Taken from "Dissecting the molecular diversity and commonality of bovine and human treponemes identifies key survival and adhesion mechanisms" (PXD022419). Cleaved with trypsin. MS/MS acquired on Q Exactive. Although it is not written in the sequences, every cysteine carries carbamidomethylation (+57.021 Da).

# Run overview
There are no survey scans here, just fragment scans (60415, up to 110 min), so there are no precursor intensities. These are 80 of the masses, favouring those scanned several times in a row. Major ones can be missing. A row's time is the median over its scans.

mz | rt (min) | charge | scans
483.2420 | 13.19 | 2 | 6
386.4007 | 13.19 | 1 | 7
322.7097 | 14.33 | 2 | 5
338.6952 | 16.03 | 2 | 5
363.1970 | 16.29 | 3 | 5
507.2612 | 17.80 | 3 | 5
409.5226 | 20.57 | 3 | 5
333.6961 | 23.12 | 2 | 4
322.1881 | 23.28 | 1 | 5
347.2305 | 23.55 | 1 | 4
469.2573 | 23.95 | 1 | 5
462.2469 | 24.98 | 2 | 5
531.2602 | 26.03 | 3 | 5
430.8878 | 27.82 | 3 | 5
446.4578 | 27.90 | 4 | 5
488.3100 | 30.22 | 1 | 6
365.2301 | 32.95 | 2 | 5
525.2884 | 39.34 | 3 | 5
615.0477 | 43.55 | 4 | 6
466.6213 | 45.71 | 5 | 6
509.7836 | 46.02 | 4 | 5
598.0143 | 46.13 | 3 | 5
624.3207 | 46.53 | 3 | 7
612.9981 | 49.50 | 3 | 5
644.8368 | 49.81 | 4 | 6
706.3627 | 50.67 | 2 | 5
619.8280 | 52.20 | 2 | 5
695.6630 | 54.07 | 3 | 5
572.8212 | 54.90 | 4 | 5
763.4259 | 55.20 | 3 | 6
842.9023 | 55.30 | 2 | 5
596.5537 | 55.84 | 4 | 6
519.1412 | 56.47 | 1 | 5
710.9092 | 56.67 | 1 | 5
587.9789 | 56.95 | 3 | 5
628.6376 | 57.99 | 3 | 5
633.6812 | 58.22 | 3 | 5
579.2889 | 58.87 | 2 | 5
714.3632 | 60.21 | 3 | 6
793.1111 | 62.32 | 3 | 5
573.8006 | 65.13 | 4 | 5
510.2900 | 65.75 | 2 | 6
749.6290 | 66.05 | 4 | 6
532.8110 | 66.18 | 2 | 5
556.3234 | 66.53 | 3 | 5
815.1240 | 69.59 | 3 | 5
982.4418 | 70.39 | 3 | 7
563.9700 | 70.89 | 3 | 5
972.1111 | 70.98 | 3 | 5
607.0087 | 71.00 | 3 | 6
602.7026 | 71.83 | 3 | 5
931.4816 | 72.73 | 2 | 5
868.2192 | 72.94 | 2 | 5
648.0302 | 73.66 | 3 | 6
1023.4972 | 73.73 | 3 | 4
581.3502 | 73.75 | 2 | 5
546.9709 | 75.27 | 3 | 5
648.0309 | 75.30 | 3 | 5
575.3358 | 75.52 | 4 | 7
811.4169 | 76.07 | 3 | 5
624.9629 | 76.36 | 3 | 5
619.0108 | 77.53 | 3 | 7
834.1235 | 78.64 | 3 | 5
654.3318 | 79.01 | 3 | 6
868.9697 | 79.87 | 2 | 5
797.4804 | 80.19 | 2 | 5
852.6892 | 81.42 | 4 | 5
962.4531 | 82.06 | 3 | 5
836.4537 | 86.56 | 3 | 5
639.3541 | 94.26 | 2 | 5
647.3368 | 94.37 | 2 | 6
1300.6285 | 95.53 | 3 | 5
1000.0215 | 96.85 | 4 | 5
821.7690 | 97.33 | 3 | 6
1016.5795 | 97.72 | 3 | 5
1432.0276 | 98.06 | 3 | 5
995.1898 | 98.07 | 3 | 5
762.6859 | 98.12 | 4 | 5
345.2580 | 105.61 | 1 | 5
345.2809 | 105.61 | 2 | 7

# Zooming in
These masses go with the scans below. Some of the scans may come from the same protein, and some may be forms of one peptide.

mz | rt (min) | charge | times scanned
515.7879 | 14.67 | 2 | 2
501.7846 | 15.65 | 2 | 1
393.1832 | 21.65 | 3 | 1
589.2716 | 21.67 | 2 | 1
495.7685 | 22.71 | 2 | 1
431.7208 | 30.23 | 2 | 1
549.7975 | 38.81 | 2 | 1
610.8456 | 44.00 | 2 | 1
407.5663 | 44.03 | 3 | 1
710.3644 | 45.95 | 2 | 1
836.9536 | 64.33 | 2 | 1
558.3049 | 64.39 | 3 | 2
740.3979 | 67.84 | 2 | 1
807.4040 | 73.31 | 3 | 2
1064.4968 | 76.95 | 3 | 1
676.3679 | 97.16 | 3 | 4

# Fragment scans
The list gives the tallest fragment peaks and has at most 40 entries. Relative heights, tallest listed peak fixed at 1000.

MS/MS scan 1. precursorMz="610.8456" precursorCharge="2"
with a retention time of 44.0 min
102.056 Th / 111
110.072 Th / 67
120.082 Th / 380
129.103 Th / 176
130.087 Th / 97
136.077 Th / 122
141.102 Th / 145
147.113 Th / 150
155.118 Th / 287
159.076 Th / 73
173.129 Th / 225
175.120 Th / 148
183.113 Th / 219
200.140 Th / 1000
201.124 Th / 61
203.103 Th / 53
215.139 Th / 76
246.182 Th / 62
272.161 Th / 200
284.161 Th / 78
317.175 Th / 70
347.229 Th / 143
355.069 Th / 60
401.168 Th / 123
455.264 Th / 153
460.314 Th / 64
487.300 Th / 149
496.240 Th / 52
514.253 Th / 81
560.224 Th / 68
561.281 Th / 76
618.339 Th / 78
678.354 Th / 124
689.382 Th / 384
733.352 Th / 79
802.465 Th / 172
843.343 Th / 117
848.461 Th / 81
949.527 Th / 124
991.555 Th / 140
Putative peptide: TGLFIAMPSRK
Probability correct: 0.99
Fragment annotation: 120.08: imm(F), 129.10: y1-H2O, 130.09: y1-NH3, 147.11: y1, 159.08: b2, 272.16: b3, 487.30: y4, 618.34: y5, 689.38: y6, 802.47: y7, 949.53: y8

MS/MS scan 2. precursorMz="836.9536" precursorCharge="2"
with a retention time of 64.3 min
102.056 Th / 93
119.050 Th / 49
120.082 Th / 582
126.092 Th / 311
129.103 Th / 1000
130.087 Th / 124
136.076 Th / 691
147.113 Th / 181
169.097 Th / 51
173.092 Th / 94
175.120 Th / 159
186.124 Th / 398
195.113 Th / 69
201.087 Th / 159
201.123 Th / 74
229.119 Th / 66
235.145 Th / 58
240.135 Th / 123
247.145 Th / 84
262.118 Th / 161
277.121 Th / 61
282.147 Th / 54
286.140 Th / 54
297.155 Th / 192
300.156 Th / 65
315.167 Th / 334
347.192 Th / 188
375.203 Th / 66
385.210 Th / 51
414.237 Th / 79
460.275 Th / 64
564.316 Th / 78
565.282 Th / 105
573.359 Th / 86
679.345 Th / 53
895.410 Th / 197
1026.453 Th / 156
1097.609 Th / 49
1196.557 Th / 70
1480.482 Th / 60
Putative peptide: GKEVYYVFNLLAEK
Probability correct: 0.70
Close rivals: GKEVYYVFNILAEK 0.25
Fragment annotation (first sequence): 102.06: imm(E), 120.08: imm(F), 129.10: y1-H2O, 130.09: y1-NH3, 136.08: imm(Y), 147.11: y1, 169.10: b2-NH3, 173.09: AE-CO internal, 186.12: b2, 201.09: AE internal, 201.12: EV-CO internal, 229.12: EV internal, 247.15: VF internal, 262.12: FN internal, 297.16: b3-H2O, 315.17: b3, 347.19: y3, 375.20: FNL internal, 414.24: b4, 460.28: y4, 573.36: y5

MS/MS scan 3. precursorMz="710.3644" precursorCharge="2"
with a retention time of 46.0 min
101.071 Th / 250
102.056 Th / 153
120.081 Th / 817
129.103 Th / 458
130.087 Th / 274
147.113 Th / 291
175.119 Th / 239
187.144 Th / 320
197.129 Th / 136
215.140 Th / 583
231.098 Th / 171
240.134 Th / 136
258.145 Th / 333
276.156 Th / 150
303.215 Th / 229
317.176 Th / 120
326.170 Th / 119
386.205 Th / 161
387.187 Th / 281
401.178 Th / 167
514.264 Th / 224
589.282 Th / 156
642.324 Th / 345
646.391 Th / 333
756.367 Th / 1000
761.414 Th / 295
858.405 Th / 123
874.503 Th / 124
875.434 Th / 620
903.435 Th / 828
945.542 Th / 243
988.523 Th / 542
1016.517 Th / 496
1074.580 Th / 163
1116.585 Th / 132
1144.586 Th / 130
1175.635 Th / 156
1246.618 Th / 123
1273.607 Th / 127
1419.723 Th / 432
Putative peptide: RDELQNFLQEK
Probability correct: 0.99
Fragment annotation: 101.07: imm(Q), 102.06: imm(E), 120.08: imm(F), 129.10: y1-H2O, 130.09: y1-NH3, 147.11: y1, 258.15: y2-H2O, 276.16: y2, 386.21: y3-H2O, 387.19: y3-NH3, 401.18: b3, 514.26: b4, 642.32: b5, 756.37: b6, 875.43: a7, 903.44: b7, 988.52: a8, 1016.52: b8, 1116.59: a9, 1144.59: b9, 1273.61: b10, 1419.72: prec
Likely co-fragmented peptide: ELTEALDTLEKR, charge 2, m/z 709.38; its peaks: 175.12: y1, 303.22: y2, 646.39: y5, 761.41: y6, 874.50: y7, 945.54: y8, 1074.58: y9, 1175.64: y10

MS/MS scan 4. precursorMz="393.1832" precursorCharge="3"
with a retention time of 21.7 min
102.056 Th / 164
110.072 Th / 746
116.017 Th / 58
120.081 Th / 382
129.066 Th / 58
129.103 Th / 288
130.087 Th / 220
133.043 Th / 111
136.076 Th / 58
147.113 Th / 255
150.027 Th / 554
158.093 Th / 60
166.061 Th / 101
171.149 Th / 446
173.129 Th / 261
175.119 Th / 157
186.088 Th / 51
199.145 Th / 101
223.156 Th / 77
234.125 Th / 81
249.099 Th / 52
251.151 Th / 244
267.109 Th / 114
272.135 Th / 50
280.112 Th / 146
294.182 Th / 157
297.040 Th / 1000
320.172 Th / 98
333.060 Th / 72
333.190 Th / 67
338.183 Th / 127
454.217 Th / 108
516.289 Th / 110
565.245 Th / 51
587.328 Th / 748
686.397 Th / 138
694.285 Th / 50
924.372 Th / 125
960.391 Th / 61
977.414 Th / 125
Putative peptide: SLHEQECFK
Probability correct: 0.99
Fragment annotation: 102.06: imm(E), 110.07: imm(H), 120.08: imm(F), 129.10: y1-H2O, 130.09: y1-NH3, 133.04: imm(C(cam)), 147.11: y1, 173.13: a2, 294.18: y2, 320.17: b3-H2O, 338.18: b3, 454.22: y3, 565.25: y4-H2O, 694.29: y5-NH3, 960.39: y7-NH3, 977.41: y7

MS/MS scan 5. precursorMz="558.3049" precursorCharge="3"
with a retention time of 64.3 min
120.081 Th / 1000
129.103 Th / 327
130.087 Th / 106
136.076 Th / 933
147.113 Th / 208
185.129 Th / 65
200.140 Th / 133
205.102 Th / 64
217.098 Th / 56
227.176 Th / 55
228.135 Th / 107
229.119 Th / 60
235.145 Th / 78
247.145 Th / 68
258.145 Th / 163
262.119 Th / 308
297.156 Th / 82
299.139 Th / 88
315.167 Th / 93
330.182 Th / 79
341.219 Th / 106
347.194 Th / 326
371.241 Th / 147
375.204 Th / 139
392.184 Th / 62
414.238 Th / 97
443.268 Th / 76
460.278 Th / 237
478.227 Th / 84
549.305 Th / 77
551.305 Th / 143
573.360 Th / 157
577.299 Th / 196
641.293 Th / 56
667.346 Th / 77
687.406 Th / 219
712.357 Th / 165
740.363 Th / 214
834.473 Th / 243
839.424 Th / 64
Putative peptide: GKEVYYVFNLLAEK
Probability correct: 0.70
Close rivals: GKEVYYVFNILAEK 0.25
Fragment annotation (first sequence): 120.08: imm(F), 129.10: y1-H2O, 130.09: y1-NH3, 136.08: imm(Y), 147.11: y1, 185.13: LA internal, 200.14: NL-CO internal, 227.18: LL internal, 228.14: NL internal, 229.12: EV internal, 247.15: VF internal, 258.15: y2-H2O, 262.12: FN internal, 297.16: b3-H2O, 315.17: b3, 341.22: NLL internal, 347.19: y3, 375.20: FNL internal, 392.18: EVY internal, 414.24: b4, 460.28: y4, 549.31: a5, 573.36: y5, 577.30: b5, 687.41: y6, 740.36: b6, 834.47: y7, 839.42: b7

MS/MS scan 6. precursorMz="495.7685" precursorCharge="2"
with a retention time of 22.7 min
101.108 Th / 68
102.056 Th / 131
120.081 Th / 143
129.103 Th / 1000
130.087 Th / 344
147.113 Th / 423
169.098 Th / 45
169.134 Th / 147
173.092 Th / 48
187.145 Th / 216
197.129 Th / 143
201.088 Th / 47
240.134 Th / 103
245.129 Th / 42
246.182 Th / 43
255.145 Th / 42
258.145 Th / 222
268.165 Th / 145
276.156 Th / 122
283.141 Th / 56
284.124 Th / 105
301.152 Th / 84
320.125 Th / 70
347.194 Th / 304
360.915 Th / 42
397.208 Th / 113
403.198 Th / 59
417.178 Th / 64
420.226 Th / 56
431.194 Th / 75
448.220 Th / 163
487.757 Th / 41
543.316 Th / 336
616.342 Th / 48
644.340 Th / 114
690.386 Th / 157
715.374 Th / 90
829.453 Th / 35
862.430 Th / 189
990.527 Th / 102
Putative peptide: KGDFPVAEK
Probability correct: 0.99
Fragment annotation: 101.11: a1, 102.06: imm(E), 120.08: imm(F), 129.10: y1-H2O, 130.09: y1-NH3, 147.11: y1, 169.10: b2-NH3, 169.13: PV-CO internal, 173.09: AE-CO internal, 197.13: PV internal, 201.09: AE internal, 245.13: FP internal, 258.15: y2-H2O, 268.17: PVA internal, 276.16: y2, 283.14: b3-H2O, 284.12: b3-NH3, 301.15: b3, 320.13: GDF internal, 347.19: y3, 397.21: PVAE internal, 417.18: GDFP internal, 420.23: a4, 431.19: b4-NH3, 448.22: b4, 543.32: y5, 644.34: b6, 690.39: y6, 715.37: b7, 862.43: y8, 990.53: prec

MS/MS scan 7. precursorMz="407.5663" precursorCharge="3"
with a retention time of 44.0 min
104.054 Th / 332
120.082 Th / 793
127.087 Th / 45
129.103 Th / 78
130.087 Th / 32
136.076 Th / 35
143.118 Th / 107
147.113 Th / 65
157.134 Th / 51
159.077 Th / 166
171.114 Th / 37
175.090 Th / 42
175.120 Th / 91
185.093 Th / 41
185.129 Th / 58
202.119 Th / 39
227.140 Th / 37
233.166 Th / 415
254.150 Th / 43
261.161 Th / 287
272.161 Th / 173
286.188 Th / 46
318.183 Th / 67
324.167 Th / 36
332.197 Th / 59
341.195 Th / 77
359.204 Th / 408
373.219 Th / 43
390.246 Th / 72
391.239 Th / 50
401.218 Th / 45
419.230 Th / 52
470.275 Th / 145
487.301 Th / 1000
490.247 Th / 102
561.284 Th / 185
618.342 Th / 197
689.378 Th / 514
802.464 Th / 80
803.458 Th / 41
Same neutral mass as scan 1, in a different charge state and at about the same time. Shared peaks include scan 1's b2, b3, y1, y4, y5, y6 and y7.
Putative peptide: TGLFIAMPSRK
Probability correct: 0.99
Fragment annotation: 104.05: imm(M), 120.08: imm(F), 129.10: y1-H2O, 130.09: y1-NH3, 143.12: GL-CO internal, 147.11: y1, 157.13: IA-CO internal, 159.08: b2, 171.11: GL internal, 185.09: PS internal, 185.13: IA internal, 233.17: LF-CO internal, 254.15: b3-H2O, 261.16: LF internal, 272.16: b3, 286.19: y2-NH3, 318.18: GLF internal, 332.20: FIA internal, 341.20: PSR internal, 373.22: y3-NH3, 390.25: y3, 401.22: b4-H2O, 419.23: b4, 470.28: y4-NH3, 487.30: y4, 618.34: y5, 689.38: y6, 802.46: y7

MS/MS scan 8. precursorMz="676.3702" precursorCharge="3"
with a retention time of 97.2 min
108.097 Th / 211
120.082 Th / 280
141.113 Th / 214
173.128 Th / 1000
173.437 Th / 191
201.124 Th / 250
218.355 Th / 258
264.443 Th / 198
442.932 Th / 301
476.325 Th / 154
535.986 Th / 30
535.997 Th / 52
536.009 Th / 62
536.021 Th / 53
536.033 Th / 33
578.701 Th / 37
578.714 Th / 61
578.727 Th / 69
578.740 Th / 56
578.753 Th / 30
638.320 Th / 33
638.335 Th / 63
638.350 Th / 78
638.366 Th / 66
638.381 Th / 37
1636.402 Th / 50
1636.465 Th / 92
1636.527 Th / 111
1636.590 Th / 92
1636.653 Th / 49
Putative peptide: none found

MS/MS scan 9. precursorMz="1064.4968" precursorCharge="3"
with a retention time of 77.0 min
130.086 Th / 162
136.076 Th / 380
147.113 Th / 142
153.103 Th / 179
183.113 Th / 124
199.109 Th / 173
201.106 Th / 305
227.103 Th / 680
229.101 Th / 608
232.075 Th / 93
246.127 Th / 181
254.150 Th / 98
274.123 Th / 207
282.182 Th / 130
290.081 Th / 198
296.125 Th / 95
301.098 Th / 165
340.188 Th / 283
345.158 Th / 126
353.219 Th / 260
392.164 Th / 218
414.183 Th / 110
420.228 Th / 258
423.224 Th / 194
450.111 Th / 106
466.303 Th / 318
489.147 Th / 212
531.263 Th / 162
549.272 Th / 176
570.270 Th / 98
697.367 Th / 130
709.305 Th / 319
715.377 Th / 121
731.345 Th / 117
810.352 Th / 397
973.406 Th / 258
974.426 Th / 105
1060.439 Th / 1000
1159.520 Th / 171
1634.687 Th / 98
Putative peptide: LCASVLALPMYPELTEDEVSYTCECIK
Probability correct: 0.90
Fragment annotation: 130.09: y1-NH3, 136.08: imm(Y), 147.11: y1, 199.11: PE-CO internal, 201.11: PM-CO internal, 227.10: PE internal, 229.10: PM internal, 232.08: CA internal, 246.13: a2, 274.12: b2, 282.18: ALP internal, 290.08: CE internal, 340.19: PEL internal, 345.16: b3, 392.16: PMY internal, 414.18: b4-H2O, 420.23: y3, 450.11: CEC internal, 531.26: b5, 549.27: y4, 697.37: b7-H2O, 709.31: y5, 715.38: b7, 731.35: PMYPEL internal, 810.35: y6, 973.41: y7, 1060.44: y8, 1159.52: y9

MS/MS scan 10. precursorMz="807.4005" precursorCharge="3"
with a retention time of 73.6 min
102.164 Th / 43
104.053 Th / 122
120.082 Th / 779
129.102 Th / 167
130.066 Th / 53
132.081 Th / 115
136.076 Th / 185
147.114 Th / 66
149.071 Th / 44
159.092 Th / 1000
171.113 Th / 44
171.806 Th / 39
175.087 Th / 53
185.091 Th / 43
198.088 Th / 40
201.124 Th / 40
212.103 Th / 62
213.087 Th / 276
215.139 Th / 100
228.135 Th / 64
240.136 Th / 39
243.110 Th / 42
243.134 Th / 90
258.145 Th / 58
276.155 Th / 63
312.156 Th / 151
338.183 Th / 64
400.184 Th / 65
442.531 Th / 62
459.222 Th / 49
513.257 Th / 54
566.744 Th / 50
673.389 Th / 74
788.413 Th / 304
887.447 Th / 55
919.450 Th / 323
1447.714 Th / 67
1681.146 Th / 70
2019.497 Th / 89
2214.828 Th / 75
Putative peptide: unknown

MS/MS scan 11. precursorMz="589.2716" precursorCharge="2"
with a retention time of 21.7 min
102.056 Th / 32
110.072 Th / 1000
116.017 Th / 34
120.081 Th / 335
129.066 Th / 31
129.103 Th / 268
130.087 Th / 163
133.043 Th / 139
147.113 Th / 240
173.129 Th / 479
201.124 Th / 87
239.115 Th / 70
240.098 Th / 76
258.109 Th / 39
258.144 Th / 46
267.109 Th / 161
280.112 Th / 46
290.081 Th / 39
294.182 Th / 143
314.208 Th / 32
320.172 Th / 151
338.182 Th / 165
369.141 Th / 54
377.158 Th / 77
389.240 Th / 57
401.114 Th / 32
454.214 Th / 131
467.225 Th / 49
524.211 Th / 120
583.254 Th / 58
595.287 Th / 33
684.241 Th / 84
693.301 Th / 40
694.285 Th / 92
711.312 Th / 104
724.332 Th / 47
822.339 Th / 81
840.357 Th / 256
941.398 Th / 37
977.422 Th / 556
The same neutral mass as scan 4, at another charge and at about the same time. The peaks in common include that scan's b3, y1, y2, y3 and y7.
Putative peptide: SLHEQECFK
Probability correct: 0.99
Fragment annotation: 102.06: imm(E), 110.07: imm(H), 120.08: imm(F), 129.10: y1-H2O, 130.09: y1-NH3, 133.04: imm(C(cam)), 147.11: y1, 173.13: a2, 201.12: b2, 239.12: HE-CO internal, 240.10: EQ-H2O internal, 258.11: EQ internal, 267.11: HE internal, 290.08: EC internal, 294.18: y2, 320.17: b3-H2O, 338.18: b3, 454.21: y3, 467.23: b4, 524.21: HEQE internal, 583.25: y4, 595.29: b5, 693.30: y5-H2O, 694.29: y5-NH3, 711.31: y5, 724.33: b6, 822.34: y6-H2O, 840.36: y6, 977.42: y7

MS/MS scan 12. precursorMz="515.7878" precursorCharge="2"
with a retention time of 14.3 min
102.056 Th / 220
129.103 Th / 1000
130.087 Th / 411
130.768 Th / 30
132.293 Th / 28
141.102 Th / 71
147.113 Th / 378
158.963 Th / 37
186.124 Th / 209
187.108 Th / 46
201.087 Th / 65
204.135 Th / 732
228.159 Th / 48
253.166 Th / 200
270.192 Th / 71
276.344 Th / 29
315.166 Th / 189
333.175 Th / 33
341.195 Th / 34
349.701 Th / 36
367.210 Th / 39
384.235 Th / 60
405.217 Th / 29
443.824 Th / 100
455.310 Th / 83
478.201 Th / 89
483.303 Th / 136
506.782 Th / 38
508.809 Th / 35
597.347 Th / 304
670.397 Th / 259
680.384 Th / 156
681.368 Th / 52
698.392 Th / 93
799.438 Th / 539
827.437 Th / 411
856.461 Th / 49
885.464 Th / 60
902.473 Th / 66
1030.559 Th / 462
Putative peptide: IRNVNTEGK
Probability correct: 0.99
Fragment annotation: 102.06: imm(E), 129.10: y1-H2O, 130.09: y1-NH3, 147.11: y1, 186.12: y2-H2O, 187.11: y2-NH3, 204.14: y2, 253.17: b2-NH3, 270.19: b2, 315.17: y3-H2O, 333.18: y3, 349.70: b6^2, 367.21: b3-NH3, 384.24: b3, 405.22: b7-H2O^2, 455.31: a4, 483.30: b4, 506.78: prec-H2O^2, 597.35: b5, 670.40: a6, 680.38: b6-H2O, 681.37: b6-NH3, 698.39: b6, 799.44: a7, 827.44: b7, 1030.56: prec

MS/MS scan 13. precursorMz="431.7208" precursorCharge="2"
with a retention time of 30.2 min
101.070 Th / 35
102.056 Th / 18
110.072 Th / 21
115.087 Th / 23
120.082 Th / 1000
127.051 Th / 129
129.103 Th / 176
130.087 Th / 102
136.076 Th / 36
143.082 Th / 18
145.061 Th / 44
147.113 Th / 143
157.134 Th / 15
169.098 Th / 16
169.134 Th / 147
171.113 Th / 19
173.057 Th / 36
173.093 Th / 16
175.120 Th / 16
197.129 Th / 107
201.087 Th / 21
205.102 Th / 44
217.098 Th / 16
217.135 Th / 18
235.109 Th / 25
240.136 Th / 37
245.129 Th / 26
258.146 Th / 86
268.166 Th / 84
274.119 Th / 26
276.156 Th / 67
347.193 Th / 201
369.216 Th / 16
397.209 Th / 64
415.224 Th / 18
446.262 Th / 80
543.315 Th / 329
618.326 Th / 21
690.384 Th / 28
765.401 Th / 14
Relative to scan 6, this peptide measures about 128.10 Da lighter. Shared peaks include scan 6's y1, y2, y3, y5 and y6. Moved by the same mass: that scan's b3 to 173.06 (b2 here).
Putative peptide: GDFPVAEK
Probability correct: 0.99
Fragment annotation: 102.06: imm(E), 120.08: imm(F), 129.10: y1-H2O, 130.09: y1-NH3, 145.06: a2, 147.11: y1, 169.13: PV-CO internal, 171.11: VA internal, 173.06: b2, 173.09: AE-CO internal, 197.13: PV internal, 201.09: AE internal, 217.14: FP-CO internal, 245.13: FP internal, 258.15: y2-H2O, 268.17: PVA internal, 276.16: y2, 347.19: y3, 397.21: PVAE internal, 446.26: y4, 543.32: y5, 690.38: y6

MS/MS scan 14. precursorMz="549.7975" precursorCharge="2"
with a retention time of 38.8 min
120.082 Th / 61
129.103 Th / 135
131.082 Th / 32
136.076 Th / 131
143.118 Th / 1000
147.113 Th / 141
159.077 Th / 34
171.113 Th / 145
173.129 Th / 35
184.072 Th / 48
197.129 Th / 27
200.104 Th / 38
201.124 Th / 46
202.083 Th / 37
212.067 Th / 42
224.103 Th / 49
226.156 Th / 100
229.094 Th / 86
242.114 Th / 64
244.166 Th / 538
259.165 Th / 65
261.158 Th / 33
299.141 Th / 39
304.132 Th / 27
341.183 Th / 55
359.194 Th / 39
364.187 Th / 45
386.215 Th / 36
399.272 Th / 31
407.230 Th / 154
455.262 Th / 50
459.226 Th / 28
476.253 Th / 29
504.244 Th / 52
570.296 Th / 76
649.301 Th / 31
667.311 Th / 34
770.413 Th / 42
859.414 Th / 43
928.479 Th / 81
Putative peptide: GIGTTVYYPK
Probability correct: 0.99
Fragment annotation: 129.10: y1-H2O, 131.08: GT-CO internal, 136.08: imm(Y), 143.12: a2, 147.11: y1, 159.08: GT internal, 171.11: b2, 173.13: TV-CO internal, 201.12: TV internal, 226.16: y2-H2O, 244.17: y2, 359.19: GTTV internal, 364.19: TVY internal, 407.23: y3, 570.30: y4, 770.41: y6, 928.48: y8

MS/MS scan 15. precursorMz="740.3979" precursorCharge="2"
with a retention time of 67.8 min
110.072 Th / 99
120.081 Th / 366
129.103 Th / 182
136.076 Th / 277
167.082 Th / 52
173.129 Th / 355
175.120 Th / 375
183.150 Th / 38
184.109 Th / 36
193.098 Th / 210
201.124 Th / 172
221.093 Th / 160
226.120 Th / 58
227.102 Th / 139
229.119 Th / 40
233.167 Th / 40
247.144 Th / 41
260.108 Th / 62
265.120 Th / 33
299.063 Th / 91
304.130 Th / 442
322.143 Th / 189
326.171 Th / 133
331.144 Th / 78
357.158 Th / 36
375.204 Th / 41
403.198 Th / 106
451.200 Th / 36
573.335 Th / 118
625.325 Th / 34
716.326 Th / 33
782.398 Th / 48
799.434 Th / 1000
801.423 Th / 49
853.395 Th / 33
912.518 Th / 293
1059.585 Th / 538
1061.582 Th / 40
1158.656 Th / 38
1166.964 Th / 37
Putative peptide: GYTVFIPEVLADR
Probability correct: 0.99
Fragment annotation: 120.08: imm(F), 136.08: imm(Y), 173.13: TV-CO internal, 175.12: y1, 193.10: a2, 201.12: TV internal, 221.09: b2, 227.10: PE internal, 229.12: EV internal, 247.14: VF internal, 265.12: YT internal, 304.13: b3-H2O, 322.14: b3, 326.17: PEV internal, 403.20: b4-H2O, 573.34: y5, 625.33: PEVLAD internal, 799.43: y7, 912.52: y8, 1059.59: y9, 1158.66: y10

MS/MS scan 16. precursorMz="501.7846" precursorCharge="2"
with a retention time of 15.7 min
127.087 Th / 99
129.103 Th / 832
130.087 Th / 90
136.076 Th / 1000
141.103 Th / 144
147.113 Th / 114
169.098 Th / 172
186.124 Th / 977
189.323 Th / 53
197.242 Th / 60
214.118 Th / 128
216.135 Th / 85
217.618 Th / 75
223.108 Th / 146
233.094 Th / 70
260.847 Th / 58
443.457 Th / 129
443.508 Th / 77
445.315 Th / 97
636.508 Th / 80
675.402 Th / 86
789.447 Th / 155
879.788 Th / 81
Putative peptide: NVNTEGKLK
Probability correct: 0.90
Fragment annotation: 129.10: y1-H2O, 130.09: y1-NH3, 147.11: y1, 186.12: a2, 214.12: b2, 445.32: y4, 675.40: y6, 789.45: y7

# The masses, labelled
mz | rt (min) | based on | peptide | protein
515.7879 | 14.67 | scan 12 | IRNVNTEGK | spoVG
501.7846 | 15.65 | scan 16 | NVNTEGKLK | spoVG
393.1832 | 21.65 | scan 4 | SLHEQECFK | DegT/DnrJ/EryC1/StrS family aminotransferase (A0AAE6IU98)
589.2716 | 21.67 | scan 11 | SLHEQECFK | DegT/DnrJ/EryC1/StrS family aminotransferase (A0AAE6IU98)
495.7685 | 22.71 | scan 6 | KGDFPVAEK | DegT/DnrJ/EryC1/StrS family aminotransferase (A0AAE6IU98)
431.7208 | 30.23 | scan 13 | GDFPVAEK | DegT/DnrJ/EryC1/StrS family aminotransferase (A0AAE6IU98)
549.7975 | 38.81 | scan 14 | GIGTTVYYPK | DegT/DnrJ/EryC1/StrS family aminotransferase (A0AAE6IU98)
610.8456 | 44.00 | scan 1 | TGLFIAMPSRK | spoVG
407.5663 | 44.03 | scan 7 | TGLFIAMPSRK | spoVG
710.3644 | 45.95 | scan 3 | RDELQNFLQEK | DegT/DnrJ/EryC1/StrS family aminotransferase (A0AAE6IU98)
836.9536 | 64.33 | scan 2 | GKEVYYVFNLLAEK (I or L uncertain) | DegT/DnrJ/EryC1/StrS family aminotransferase (A0AAE6IU98)
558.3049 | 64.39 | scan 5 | GKEVYYVFNLLAEK (I or L uncertain) | DegT/DnrJ/EryC1/StrS family aminotransferase (A0AAE6IU98)
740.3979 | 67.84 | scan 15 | GYTVFIPEVLADR | Uncharacterized protein (A0AAE6IW17)
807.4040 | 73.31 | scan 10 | unassigned | -
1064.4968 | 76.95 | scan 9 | LCASVLALPMYPELTEDEVSYTCECIK | DegT/DnrJ/EryC1/StrS family aminotransferase (A0AAE6IU98)
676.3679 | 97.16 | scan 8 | unassigned | -

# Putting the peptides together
- Scans 1, 7, 12 and 16: 3 peptides of Putative septation protein SpoVG (spoVG, A0A0B7GSD7, Treponema phagedenis). These scans cover residues 8-18 and 41-51 of its 91 residues.
- Scans 2, 3, 4, 5, 6, 9, 11, 13 and 14: 7 peptides of DegT/DnrJ/EryC1/StrS family aminotransferase (FUT82_08610, A0AAE6IU98, Treponema phagedenis). These scans cover residues 283-326 and 332-367 of its 372 residues.